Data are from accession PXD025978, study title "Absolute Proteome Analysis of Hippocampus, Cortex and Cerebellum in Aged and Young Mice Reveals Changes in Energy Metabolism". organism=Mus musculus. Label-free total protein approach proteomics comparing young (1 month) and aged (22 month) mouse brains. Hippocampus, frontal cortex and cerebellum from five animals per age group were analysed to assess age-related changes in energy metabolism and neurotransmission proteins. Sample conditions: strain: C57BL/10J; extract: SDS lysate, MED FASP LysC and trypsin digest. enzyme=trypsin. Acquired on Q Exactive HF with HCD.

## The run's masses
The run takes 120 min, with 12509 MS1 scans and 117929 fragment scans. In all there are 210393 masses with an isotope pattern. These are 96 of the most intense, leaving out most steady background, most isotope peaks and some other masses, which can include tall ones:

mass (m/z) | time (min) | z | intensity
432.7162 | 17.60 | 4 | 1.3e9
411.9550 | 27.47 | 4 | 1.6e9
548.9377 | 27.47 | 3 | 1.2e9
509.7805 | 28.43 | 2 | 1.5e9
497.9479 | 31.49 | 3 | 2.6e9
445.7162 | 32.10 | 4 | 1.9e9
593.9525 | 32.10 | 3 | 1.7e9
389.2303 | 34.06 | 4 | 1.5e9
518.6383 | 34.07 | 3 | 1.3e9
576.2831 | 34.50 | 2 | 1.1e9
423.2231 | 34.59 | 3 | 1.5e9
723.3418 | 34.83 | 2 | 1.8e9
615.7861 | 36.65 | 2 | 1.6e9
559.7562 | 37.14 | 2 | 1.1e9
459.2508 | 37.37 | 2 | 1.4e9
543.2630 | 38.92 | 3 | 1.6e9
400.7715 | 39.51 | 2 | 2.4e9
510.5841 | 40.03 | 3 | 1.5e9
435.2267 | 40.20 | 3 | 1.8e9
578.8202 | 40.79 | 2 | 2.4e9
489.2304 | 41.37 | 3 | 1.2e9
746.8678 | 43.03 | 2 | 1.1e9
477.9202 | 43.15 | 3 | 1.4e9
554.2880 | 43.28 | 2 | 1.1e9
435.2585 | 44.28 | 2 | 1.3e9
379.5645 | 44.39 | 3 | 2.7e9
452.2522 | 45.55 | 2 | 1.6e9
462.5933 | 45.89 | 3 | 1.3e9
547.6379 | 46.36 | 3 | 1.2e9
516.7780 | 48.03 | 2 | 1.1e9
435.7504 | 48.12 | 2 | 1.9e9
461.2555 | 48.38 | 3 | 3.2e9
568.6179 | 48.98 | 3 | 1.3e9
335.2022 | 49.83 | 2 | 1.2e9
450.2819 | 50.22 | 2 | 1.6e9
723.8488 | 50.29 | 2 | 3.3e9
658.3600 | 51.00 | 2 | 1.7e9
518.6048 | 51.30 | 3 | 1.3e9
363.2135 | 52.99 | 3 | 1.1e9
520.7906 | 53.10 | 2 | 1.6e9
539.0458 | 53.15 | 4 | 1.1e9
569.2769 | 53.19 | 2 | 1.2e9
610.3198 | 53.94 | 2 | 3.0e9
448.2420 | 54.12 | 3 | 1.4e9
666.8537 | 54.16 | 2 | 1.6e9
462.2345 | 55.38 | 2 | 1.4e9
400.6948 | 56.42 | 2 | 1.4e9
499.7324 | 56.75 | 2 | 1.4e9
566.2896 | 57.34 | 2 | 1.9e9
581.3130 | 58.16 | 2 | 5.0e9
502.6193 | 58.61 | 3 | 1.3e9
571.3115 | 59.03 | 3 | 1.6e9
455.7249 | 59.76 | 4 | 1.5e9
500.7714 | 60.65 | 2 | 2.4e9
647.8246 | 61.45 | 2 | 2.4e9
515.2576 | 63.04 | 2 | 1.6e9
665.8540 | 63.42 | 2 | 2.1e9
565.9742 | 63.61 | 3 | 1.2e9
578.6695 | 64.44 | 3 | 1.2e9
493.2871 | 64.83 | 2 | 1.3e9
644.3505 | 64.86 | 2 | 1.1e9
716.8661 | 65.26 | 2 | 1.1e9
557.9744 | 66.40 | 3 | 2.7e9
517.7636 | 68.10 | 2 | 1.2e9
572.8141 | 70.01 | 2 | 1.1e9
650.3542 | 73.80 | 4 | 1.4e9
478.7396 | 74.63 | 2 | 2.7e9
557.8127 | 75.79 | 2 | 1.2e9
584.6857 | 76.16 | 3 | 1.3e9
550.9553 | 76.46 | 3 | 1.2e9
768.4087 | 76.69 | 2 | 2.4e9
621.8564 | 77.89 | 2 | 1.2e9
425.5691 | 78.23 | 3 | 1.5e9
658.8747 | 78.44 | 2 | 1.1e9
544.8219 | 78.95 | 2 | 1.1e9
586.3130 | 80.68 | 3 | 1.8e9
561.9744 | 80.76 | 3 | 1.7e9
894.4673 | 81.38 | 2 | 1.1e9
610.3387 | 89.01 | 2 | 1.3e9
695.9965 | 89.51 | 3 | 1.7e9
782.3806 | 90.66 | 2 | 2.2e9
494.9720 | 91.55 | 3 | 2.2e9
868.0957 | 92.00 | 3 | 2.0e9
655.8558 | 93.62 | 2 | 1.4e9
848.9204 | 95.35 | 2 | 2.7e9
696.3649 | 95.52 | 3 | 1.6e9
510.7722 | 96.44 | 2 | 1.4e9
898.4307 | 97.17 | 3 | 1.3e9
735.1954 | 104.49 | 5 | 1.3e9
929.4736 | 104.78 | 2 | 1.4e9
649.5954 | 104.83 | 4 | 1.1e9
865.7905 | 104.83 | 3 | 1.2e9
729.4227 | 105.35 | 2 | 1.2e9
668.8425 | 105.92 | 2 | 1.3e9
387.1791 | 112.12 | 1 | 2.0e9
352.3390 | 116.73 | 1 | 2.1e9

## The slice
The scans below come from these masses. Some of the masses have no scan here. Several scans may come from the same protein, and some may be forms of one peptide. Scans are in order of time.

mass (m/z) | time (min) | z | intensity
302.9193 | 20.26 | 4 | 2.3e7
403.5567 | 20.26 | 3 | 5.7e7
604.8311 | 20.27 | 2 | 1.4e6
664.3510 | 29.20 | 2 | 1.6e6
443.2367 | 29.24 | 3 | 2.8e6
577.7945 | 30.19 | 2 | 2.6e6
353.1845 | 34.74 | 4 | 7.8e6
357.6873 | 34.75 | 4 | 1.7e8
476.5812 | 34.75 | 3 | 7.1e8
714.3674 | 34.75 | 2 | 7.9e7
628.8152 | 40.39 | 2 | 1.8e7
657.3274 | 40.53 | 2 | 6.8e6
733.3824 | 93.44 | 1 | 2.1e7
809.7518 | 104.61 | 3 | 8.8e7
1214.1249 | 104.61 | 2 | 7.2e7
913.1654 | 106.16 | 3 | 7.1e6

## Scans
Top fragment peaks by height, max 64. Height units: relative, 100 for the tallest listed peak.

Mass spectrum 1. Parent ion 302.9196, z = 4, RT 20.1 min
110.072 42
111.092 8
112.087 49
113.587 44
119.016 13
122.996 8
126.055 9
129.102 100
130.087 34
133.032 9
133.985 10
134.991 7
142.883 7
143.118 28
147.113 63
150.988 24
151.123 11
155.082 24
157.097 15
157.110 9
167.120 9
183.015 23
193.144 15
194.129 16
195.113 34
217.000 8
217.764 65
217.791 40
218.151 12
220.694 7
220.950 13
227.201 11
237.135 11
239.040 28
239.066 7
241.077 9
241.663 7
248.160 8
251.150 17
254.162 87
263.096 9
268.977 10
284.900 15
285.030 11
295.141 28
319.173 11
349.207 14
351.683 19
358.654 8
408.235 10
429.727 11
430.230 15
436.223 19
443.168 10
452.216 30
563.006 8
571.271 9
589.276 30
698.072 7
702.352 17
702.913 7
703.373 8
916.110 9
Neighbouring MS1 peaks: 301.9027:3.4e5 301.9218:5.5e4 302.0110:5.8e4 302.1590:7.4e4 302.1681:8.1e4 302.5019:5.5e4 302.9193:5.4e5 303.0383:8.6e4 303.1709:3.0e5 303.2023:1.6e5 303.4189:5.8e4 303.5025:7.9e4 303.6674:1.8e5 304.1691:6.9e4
Ion assignments: {"147.11": "y1 +K", "248.16": "y2 +T", "349.21": "y3 +T", "452.22": "y4 +C", "589.28": "y5 +H", "295.14": "y5²⁺", "702.35": "y6 +L", "351.68": "y6²⁺", "429.73": "y8²⁺ +GV", "319.17": "y9³⁺ +P", "254.16": "b2 +RP", "408.24": "b4 +PG", "129.10": "y1-H2O", "130.09": "y1-NH3", "237.14": "b2-NH3", "443.17": "internal-HCTT", "110.07": "imm(H)", "112.09": "imm(R-NH3)"}
First choice: RPPGVLHCTTK
Posterior probability: 0.99

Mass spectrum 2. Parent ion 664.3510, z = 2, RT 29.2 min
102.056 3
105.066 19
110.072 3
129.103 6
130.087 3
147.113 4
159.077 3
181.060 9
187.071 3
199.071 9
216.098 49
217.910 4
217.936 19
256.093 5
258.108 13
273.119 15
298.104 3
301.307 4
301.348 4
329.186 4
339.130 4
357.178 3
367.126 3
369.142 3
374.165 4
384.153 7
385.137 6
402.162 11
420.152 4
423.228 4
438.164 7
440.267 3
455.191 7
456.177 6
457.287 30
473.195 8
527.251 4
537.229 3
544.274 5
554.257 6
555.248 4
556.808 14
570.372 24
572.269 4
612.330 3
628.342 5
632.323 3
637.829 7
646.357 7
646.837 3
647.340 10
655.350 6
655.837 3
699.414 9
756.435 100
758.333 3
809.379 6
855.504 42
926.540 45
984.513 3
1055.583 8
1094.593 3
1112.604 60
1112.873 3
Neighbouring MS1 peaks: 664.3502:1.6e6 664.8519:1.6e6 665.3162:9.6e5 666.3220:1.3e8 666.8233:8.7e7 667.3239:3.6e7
Ion assignments: {"147.11": "y1 +K", "457.29": "y4 +PRG", "570.37": "y5 +L", "699.41": "y6 +E", "756.44": "y7 +G", "855.50": "y8 +V", "926.54": "y9 +A", "1055.58": "y10 +E", "1112.60": "y11 +G", "556.81": "y11²⁺", "216.10": "b2 +SQ", "273.12": "b3 +G", "402.16": "b4 +E", "473.20": "b5 +A", "572.27": "b6 +V", "758.33": "b8 +GE", "129.10": "y1-H2O", "130.09": "y1-NH3", "1094.59": "y11-H2O", "199.07": "b2-NH3", "256.09": "b3-NH3", "384.15": "b4-H2O", "385.14": "b4-NH3", "455.19": "b5-H2O", "554.26": "b6-H2O", "374.17": "a4", "544.27": "a6", "655.35": "precursor-H2O²⁺", "655.84": "precursor-NH3²⁺", "159.08": "internal-GE-CO", "187.07": "internal-GE", "258.11": "internal-GEA", "357.18": "internal-GEAV", "102.06": "imm(E)"}
First choice: SQGEAVGELPRGK
Posterior probability: 0.99

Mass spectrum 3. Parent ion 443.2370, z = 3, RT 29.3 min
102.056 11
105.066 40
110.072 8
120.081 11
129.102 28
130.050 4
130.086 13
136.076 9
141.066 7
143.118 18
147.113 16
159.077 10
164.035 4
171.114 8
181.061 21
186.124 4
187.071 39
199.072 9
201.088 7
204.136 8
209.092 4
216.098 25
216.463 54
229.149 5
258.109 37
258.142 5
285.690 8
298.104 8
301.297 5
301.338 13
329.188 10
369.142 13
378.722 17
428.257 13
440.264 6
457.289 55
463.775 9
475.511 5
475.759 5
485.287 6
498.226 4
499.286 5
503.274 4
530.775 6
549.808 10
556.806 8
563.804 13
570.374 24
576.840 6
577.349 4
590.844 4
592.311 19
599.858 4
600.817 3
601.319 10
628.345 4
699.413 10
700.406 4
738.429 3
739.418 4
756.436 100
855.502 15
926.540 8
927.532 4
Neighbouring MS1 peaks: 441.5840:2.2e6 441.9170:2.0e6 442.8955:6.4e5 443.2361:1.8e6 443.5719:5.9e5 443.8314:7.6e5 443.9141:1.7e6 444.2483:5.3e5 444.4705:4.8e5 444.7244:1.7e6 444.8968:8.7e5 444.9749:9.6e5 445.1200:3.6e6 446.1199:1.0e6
Same neutral mass as scan 2, in a different charge state and at about the same time. The peaks in common include scan 2's y1, y4, y5, y6, y7, y8, y9 and y11²⁺.
Ion assignments: {"147.11": "y1 +K", "204.14": "y2 +G", "457.29": "y4 +PR", "229.15": "y4²⁺", "570.37": "y5 +L", "285.69": "y5²⁺", "699.41": "y6 +E", "756.44": "y7 +G", "378.72": "y7²⁺", "855.50": "y8 +V", "428.26": "y8²⁺", "926.54": "y9 +A", "463.78": "y9²⁺", "556.81": "y11²⁺ +GE", "216.10": "b2 +SQ", "129.10": "y1-H2O", "130.09": "y1-NH3", "186.12": "y2-H2O", "440.26": "y4-NH3", "738.43": "y7-H2O", "739.42": "y7-NH3", "199.07": "b2-NH3", "143.12": "internal-AV-CO", "159.08": "internal-GE-CO", "171.11": "internal-AV", "187.07": "internal-GE", "201.09": "internal-EA", "258.11": "internal-GEA", "102.06": "imm(E)"}
First choice: SQGEAVGELPRGK
Posterior probability: 0.99

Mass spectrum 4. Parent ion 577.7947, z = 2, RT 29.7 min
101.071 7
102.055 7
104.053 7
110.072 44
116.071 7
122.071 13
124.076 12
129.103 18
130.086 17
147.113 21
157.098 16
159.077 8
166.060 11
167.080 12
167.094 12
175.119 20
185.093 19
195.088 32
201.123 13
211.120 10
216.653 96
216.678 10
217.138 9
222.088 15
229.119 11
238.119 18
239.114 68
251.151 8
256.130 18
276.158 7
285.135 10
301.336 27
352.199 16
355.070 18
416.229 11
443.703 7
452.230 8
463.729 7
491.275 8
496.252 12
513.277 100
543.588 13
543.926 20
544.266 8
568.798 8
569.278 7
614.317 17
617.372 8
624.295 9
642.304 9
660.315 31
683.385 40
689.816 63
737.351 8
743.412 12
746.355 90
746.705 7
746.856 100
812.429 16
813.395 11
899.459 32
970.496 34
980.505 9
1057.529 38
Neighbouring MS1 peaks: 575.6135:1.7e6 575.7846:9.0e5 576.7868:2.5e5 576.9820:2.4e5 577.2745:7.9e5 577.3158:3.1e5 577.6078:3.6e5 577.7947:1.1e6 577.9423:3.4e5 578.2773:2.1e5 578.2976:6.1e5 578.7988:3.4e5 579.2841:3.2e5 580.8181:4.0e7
Ion assignments: {"175.12": "y1 +R", "416.23": "y4 +PGS", "513.28": "y5 +P", "683.39": "y7 +GL", "812.43": "y8 +E", "899.46": "y9 +S", "970.50": "y10 +A", "1057.53": "y11 +S", "185.09": "b2 +PS", "256.13": "b3 +A", "642.30": "b7", "496.25": "y5-NH3", "167.08": "b2-H2O", "238.12": "b3-H2O", "624.30": "b7-H2O", "157.10": "a2", "614.32": "a7", "569.28": "precursor-NH3²⁺", "102.06": "imm(E)"}
First choice: PSASEGLPPGSR
Posterior probability: 0.99

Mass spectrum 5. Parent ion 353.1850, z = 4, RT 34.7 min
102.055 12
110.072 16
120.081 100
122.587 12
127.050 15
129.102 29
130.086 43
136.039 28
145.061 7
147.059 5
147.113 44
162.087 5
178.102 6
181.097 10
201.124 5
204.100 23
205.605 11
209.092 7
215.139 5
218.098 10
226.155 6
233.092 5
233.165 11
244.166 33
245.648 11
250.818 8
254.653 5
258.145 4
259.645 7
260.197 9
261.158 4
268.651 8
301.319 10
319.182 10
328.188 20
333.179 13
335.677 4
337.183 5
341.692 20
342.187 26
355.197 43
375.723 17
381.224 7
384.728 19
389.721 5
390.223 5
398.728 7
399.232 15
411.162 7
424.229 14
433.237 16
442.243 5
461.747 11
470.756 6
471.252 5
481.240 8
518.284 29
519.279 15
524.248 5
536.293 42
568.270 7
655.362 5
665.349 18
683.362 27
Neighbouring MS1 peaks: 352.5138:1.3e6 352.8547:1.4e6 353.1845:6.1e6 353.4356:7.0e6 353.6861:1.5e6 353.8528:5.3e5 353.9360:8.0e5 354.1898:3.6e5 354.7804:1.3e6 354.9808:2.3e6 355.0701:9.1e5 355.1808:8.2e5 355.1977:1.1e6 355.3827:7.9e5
Ion assignments: {"147.11": "y1 +K", "244.17": "y2 +P", "122.59": "y2²⁺", "355.20": "y3 +E(-h2o)", "178.10": "y3²⁺", "399.23": "b3 +ELR", "536.29": "b4 +H", "268.65": "b4²⁺", "683.36": "b5 +F", "342.19": "b5²⁺", "398.73": "b6²⁺ +I", "442.24": "b7²⁺ +S", "470.76": "b8²⁺ +G", "129.10": "y1-H2O", "130.09": "y1-NH3", "226.16": "y2-H2O", "337.18": "y3-H2O", "381.22": "b3-H2O", "518.28": "b4-H2O", "259.65": "b4-H2O²⁺", "665.35": "b5-H2O", "333.18": "b5-H2O²⁺", "389.72": "b6-H2O²⁺", "433.24": "b7-H2O²⁺", "461.75": "b8-H2O²⁺", "102.06": "a1", "215.14": "a2", "127.05": "internal-SG-H2O", "145.06": "internal-SG", "181.10": "internal-E(-h2o)P-CO", "201.12": "internal-IS", "209.09": "internal-E(-h2o)P", "233.17": "internal-FI-CO", "258.15": "internal-ISG", "261.16": "internal-FI", "110.07": "imm(H)", "120.08": "imm(F)"}
First choice: ELRHFISGDE(-h2o)PK
Posterior probability: 0.55
Not ruled out: ELRHFISGD(-h2o)EPK (confidence 0.25); ELRHFIS(-h2o)GDEPK (confidence 0.10)
Too few site-determining ions to place the modification firmly.

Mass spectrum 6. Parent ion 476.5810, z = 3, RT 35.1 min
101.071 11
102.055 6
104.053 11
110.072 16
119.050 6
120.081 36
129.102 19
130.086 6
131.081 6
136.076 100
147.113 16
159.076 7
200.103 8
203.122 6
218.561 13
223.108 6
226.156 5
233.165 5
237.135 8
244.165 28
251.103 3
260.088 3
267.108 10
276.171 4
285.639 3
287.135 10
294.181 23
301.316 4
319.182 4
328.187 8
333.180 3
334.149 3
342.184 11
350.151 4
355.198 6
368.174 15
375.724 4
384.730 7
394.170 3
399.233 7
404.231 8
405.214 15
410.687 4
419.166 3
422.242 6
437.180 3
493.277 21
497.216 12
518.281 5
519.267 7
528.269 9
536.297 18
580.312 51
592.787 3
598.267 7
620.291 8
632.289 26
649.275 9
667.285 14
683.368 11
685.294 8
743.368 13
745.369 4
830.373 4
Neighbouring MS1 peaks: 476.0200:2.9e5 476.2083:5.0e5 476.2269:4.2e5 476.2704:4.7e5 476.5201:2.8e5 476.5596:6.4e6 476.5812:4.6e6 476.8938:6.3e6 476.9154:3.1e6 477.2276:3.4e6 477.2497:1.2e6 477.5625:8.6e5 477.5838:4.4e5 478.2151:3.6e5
Ion assignments: {"147.11": "y1 +K", "244.17": "y2 +P", "632.29": "y6", "745.37": "y7 +I", "399.23": "b3 +ELR", "536.30": "b4 +H", "683.37": "b5 +F", "342.18": "b5²⁺", "528.27": "b9²⁺", "592.79": "b10²⁺ +E", "129.10": "y1-H2O", "130.09": "y1-NH3", "226.16": "y2-H2O", "355.20": "y3-H2O", "518.28": "b4-H2O", "519.27": "b4-NH3", "333.18": "b5-H2O²⁺", "102.06": "a1", "260.09": "internal-SGD", "405.21": "internal-FISG", "110.07": "imm(H)", "120.08": "imm(F)"}
First choice: ELRHFISGDEPK
Posterior probability: 0.99
Looks chimeric with: MVHETSYSAQFK, charge 3, m/z 476.56; its peaks: y2 294.18, b3 368.17, y3 422.24, y4 493.28, b4 497.22, y5 580.31, b5 598.27, b6 685.29, y6 743.37

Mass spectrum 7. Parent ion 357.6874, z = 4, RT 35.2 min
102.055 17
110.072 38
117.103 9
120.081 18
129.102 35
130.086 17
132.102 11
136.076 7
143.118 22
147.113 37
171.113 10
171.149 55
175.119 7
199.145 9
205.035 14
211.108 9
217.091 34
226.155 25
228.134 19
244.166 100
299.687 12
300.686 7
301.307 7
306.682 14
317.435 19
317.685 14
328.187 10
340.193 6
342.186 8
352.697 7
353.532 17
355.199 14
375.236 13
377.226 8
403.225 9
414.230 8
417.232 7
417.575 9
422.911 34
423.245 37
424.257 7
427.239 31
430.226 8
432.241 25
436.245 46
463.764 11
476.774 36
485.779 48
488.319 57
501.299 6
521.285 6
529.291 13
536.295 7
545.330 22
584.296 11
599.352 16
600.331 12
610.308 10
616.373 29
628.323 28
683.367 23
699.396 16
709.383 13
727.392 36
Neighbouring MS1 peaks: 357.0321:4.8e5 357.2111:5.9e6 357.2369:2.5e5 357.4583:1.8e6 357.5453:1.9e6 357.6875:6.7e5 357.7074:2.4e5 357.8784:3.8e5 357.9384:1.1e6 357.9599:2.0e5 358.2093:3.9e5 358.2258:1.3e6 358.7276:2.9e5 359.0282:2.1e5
The same neutral mass as scan 6, in a different charge state and at about the same time. Shared peaks include scan 6's b4, b5, b5²⁺, y1 and y2.
Ion assignments: {"147.11": "y1 +K", "244.17": "y2 +P", "536.30": "b4", "683.37": "b5 +F", "342.19": "b5²⁺", "129.10": "y1-H2O", "130.09": "y1-NH3", "226.16": "y2-H2O", "355.20": "y3-H2O", "584.30": "y10-H2O²⁺", "102.06": "a1", "110.07": "imm(H)", "120.08": "imm(F)"}
First choice: ELRHFISGDEPK
Posterior probability: 0.90

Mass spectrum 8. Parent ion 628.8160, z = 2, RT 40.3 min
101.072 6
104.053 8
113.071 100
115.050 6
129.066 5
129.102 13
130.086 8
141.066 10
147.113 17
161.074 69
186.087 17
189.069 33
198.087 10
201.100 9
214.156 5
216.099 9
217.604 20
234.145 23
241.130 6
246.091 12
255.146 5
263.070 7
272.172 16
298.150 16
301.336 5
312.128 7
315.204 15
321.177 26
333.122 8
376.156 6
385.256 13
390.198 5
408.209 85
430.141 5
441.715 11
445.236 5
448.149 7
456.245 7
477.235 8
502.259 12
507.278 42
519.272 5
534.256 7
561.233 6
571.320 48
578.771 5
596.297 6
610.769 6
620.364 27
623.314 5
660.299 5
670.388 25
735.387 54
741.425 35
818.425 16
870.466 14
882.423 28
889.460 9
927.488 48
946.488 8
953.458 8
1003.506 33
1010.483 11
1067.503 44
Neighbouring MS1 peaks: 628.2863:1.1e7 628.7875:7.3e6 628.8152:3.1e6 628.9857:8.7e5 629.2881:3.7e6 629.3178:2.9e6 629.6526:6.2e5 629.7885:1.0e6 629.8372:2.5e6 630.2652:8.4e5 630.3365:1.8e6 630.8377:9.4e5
Ion assignments: {"272.17": "y2 +PR", "385.26": "y3 +L", "571.32": "y5 +GE", "670.39": "y6 +V", "741.43": "y7 +A", "870.47": "y8 +E", "927.49": "y9 +G", "115.05": "b2 +GG", "255.15": "y2-NH3", "519.27": "y10-H2O²⁺", "312.13": "b4-H2O", "101.07": "imm(Q)"}
First choice: GGSQGEAVGELPR
Posterior probability: 0.99
Looks chimeric with: GMGGAM(ox)DLVSSSK, charge 2, m/z 628.29; its peaks: y1 147.11, b2 189.07, y2 234.15, b3 246.09, y3 321.18, y4 408.21, y5 507.28, y6 620.36, y7 735.39, y8 882.42, y9 953.46, y10 1010.48, y11 1067.50

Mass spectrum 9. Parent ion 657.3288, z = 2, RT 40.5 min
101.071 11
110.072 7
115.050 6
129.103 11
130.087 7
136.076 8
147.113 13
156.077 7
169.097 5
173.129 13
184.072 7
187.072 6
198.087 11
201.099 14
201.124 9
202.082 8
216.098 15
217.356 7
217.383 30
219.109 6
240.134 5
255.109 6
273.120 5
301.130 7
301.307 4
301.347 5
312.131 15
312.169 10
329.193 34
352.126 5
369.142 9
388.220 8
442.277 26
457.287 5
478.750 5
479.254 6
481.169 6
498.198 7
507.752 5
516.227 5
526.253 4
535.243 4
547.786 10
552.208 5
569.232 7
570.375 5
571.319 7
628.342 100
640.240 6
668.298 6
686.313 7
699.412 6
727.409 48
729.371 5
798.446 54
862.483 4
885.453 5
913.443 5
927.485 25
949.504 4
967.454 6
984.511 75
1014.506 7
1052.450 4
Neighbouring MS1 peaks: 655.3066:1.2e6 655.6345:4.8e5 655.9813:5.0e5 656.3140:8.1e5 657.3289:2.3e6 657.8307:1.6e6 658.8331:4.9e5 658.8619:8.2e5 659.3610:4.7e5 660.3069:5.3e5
Compared with scan 8, the neutral mass is about 57.03 Da heavier. The peaks in common include scan 8's b2. Moved by the same mass: that scan's y2 to 329.19 (y3 here), y3 to 442.28 (y4 here), y5 to 628.34 (y6 here), y6 to 727.41 (y7 here), y7 to 798.45 (y8 here).
Ion assignments: {"329.19": "y3 +PRG", "442.28": "y4 +L", "571.32": "y5 +E", "628.34": "y6 +G", "727.41": "y7 +V", "798.45": "y8 +A", "927.49": "y9 +E", "984.51": "y10 +G", "115.05": "b2 +GG", "202.08": "b3 +S", "686.31": "b8", "312.17": "y3-NH3", "547.79": "y11-H2O²⁺", "184.07": "b3-H2O", "312.13": "b4-H2O", "498.20": "b6-H2O", "569.23": "b7-H2O", "668.30": "b8-H2O", "967.45": "b11-H2O", "187.07": "internal-GE", "198.09": "internal-SQ-H2O", "216.10": "internal-SQ", "255.11": "internal-GSQ-H2O", "273.12": "internal-GSQ", "101.07": "imm(Q)"}
First choice: GGSQGEAVGELPRG
Posterior probability: 0.99

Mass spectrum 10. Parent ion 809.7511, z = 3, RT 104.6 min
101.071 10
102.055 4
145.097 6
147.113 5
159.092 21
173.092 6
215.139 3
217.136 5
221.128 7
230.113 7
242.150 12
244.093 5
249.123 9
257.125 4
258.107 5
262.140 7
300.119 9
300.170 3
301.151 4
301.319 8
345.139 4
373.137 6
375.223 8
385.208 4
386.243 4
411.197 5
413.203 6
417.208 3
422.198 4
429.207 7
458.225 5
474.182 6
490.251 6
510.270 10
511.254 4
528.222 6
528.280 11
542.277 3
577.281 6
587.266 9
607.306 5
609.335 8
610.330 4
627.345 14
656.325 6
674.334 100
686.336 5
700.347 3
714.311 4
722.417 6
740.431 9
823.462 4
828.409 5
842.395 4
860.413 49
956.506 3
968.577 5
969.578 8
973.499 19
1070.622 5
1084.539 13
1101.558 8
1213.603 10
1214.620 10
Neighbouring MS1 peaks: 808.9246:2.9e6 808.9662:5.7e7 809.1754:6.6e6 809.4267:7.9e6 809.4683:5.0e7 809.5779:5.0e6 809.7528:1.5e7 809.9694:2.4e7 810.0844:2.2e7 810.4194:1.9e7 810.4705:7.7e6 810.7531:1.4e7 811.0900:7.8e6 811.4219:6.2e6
Ion assignments: {"147.11": "y1 +K", "262.14": "y2 +D", "375.22": "y3 +L", "490.25": "y4 +D", "577.28": "y5 +S", "674.33": "y6 +P", "860.41": "y7 +W", "973.50": "y8 +L", "1101.56": "y9 +Q", "173.09": "b2 +TA", "230.11": "b3 +G", "301.15": "b4 +A", "429.21": "b5 +Q", "528.28": "b6 +V", "627.35": "b7 +V", "740.43": "b8 +L", "956.51": "b10 +TD", "1213.60": "b12 +QE", "656.33": "y6-H2O", "842.40": "y7-H2O", "422.20": "y7-NH3²⁺", "1084.54": "y9-NH3", "542.28": "y9-H2O²⁺", "411.20": "b5-H2O", "510.27": "b6-H2O", "511.25": "b6-NH3", "609.34": "b7-H2O", "722.42": "b8-H2O", "823.46": "b9-H2O", "145.10": "a2", "215.14": "internal-LT", "242.15": "internal-LQ", "244.09": "internal-DQ", "257.13": "internal-GAQ", "258.11": "internal-QE", "300.12": "internal-PSD", "300.17": "internal-LW", "345.14": "internal-TDQ", "373.14": "internal-DQE", "413.20": "internal-PSDL", "458.23": "internal-LTDQ", "474.18": "internal-TDQE", "101.07": "imm(Q)", "102.06": "imm(E)", "159.09": "imm(W)"}
First choice: TAGAQVVLTDQELQLWPSDLDK
Posterior probability: 0.99

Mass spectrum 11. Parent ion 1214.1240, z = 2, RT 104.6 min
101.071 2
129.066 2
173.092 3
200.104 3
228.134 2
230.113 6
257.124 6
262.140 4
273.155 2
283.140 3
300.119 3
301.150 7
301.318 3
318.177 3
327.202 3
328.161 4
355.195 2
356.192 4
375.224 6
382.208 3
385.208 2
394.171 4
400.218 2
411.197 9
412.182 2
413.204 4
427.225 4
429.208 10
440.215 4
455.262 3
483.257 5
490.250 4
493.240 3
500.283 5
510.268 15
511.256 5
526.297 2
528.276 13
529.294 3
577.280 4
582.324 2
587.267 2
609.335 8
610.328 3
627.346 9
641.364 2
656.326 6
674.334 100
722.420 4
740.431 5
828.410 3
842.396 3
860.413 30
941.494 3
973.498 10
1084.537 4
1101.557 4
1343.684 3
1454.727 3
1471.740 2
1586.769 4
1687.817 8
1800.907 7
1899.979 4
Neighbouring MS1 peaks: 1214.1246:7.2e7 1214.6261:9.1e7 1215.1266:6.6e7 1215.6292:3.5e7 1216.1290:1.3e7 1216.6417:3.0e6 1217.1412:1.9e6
Same neutral mass as scan 10, in a different charge state and at about the same time. The peaks in common include that scan's y2, y3, y4, y5, y6, y7, y8 and y9.
Ion assignments: {"262.14": "y2 +DK", "375.22": "y3 +L", "490.25": "y4 +D", "577.28": "y5 +S", "674.33": "y6 +P", "860.41": "y7 +W", "973.50": "y8 +L", "1101.56": "y9 +Q", "1343.68": "y11 +EL", "1471.74": "y12 +Q", "1586.77": "y13 +D", "1687.82": "y14 +T", "1800.91": "y15 +L", "1899.98": "y16 +V", "173.09": "b2 +TA", "230.11": "b3 +G", "301.15": "b4 +A", "429.21": "b5 +Q", "528.28": "b6 +V", "627.35": "b7 +V", "740.43": "b8 +L", "656.33": "y6-H2O", "842.40": "y7-H2O", "1084.54": "y9-NH3", "283.14": "b4-H2O", "411.20": "b5-H2O", "412.18": "b5-NH3", "510.27": "b6-H2O", "511.26": "b6-NH3", "609.34": "b7-H2O", "722.42": "b8-H2O", "273.16": "a4", "500.28": "a6", "129.07": "internal-AG", "200.10": "internal-AQ", "228.13": "internal-QV", "257.12": "internal-GAQ", "300.12": "internal-PSD", "327.20": "internal-QVV", "328.16": "internal-AGAQ", "356.19": "internal-GAQV", "413.20": "internal-PSDL", "101.07": "imm(Q)"}
First choice: TAGAQVVLTDQELQLWPSDLDK
Posterior probability: 0.99

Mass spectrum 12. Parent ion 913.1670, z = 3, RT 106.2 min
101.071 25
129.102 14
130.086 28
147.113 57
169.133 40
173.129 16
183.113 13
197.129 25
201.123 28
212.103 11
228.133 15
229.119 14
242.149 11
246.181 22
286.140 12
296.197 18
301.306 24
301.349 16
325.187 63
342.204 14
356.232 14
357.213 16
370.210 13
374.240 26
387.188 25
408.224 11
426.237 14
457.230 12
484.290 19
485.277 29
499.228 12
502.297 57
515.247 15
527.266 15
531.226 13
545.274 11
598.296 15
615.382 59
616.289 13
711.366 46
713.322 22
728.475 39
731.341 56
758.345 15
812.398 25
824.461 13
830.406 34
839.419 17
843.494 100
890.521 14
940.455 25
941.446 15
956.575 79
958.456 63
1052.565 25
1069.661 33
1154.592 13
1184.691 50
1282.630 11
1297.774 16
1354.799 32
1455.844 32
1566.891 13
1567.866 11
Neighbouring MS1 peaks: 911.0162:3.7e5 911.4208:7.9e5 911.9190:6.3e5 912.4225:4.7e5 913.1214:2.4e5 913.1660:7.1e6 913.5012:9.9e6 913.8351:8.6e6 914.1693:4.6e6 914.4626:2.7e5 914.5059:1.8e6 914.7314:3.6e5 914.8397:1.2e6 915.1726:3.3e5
Ion assignments: {"147.11": "y1 +K", "246.18": "y2 +V", "374.24": "y3 +Q", "502.30": "y4 +Q", "615.38": "y5 +L", "728.48": "y6 +I", "843.49": "y7 +D", "956.58": "y8 +L", "1069.66": "y9 +L", "1184.69": "y10 +D", "1297.77": "y11 +L", "1354.80": "y12 +G", "1455.84": "y13 +T", "890.52": "y16²⁺ +PVQ", "201.12": "b2 +VT", "545.27": "b6", "731.34": "b8 +AD", "830.41": "b9 +V", "958.46": "b10 +Q", "1154.59": "b12 +PV", "1282.63": "b13 +Q", "129.10": "y1-H2O", "130.09": "y1-NH3", "356.23": "y3-H2O", "357.21": "y3-NH3", "484.29": "y4-H2O", "485.28": "y4-NH3", "1566.89": "y14-NH3", "183.11": "b2-H2O", "296.20": "b3-H2O", "527.27": "b6-H2O", "598.30": "b7-H2O", "713.32": "b8-H2O", "812.40": "b9-H2O", "940.46": "b10-H2O", "941.45": "b10-NH3", "173.13": "a2", "169.13": "internal-PV-CO", "197.13": "internal-PV", "228.13": "internal-VQ", "229.12": "internal-LD", "242.15": "internal-LQ", "286.14": "internal-ADV", "325.19": "internal-VQP", "342.20": "internal-LDL", "370.21": "internal-LQQ", "387.19": "internal-TGLD", "426.24": "internal-PVQT", "457.23": "internal-DLLD", "101.07": "imm(Q)"}
First choice: VTLGCAADVQPVQTGLDLLDILQQVK
Posterior probability: 0.99

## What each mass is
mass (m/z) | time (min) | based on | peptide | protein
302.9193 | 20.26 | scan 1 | RPPGVLHCTTK | Cnp
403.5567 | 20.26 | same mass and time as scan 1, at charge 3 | RPPGVLHCTTK | Cnp
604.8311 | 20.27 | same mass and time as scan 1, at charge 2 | RPPGVLHCTTK | Cnp
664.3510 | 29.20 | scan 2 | SQGEAVGELPRGK | Cnp
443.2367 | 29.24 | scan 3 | SQGEAVGELPRGK | Cnp
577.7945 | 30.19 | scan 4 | PSASEGLPPGSR | Cnp
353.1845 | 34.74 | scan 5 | ELRHFISGDE(-h2o)PK (site uncertain) | Cnp
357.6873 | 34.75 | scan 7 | ELRHFISGDEPK | Cnp
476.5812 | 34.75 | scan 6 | ELRHFISGDEPK | Cnp
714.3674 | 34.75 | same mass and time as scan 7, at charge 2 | ELRHFISGDEPK | Cnp
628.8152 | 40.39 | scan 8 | GGSQGEAVGELPR | Cnp
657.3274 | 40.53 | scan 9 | GGSQGEAVGELPRG | Cnp
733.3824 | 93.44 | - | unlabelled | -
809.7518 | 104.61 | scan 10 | TAGAQVVLTDQELQLWPSDLDK | Cnp
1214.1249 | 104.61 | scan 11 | TAGAQVVLTDQELQLWPSDLDK | Cnp
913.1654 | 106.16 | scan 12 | VTLGCAADVQPVQTGLDLLDILQQVK | Cnp

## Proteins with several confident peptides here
- Scans 1, 2, 3, 4, 5, 6, 7, 8, 9, 10, 11 and 12: 8 peptides of 2',3'-cyclic-nucleotide 3'-phosphodiesterase (Cnp, P16330). These scans cover residues 221-232, 244-254, 294-327 and 330-370 of its 420 residues.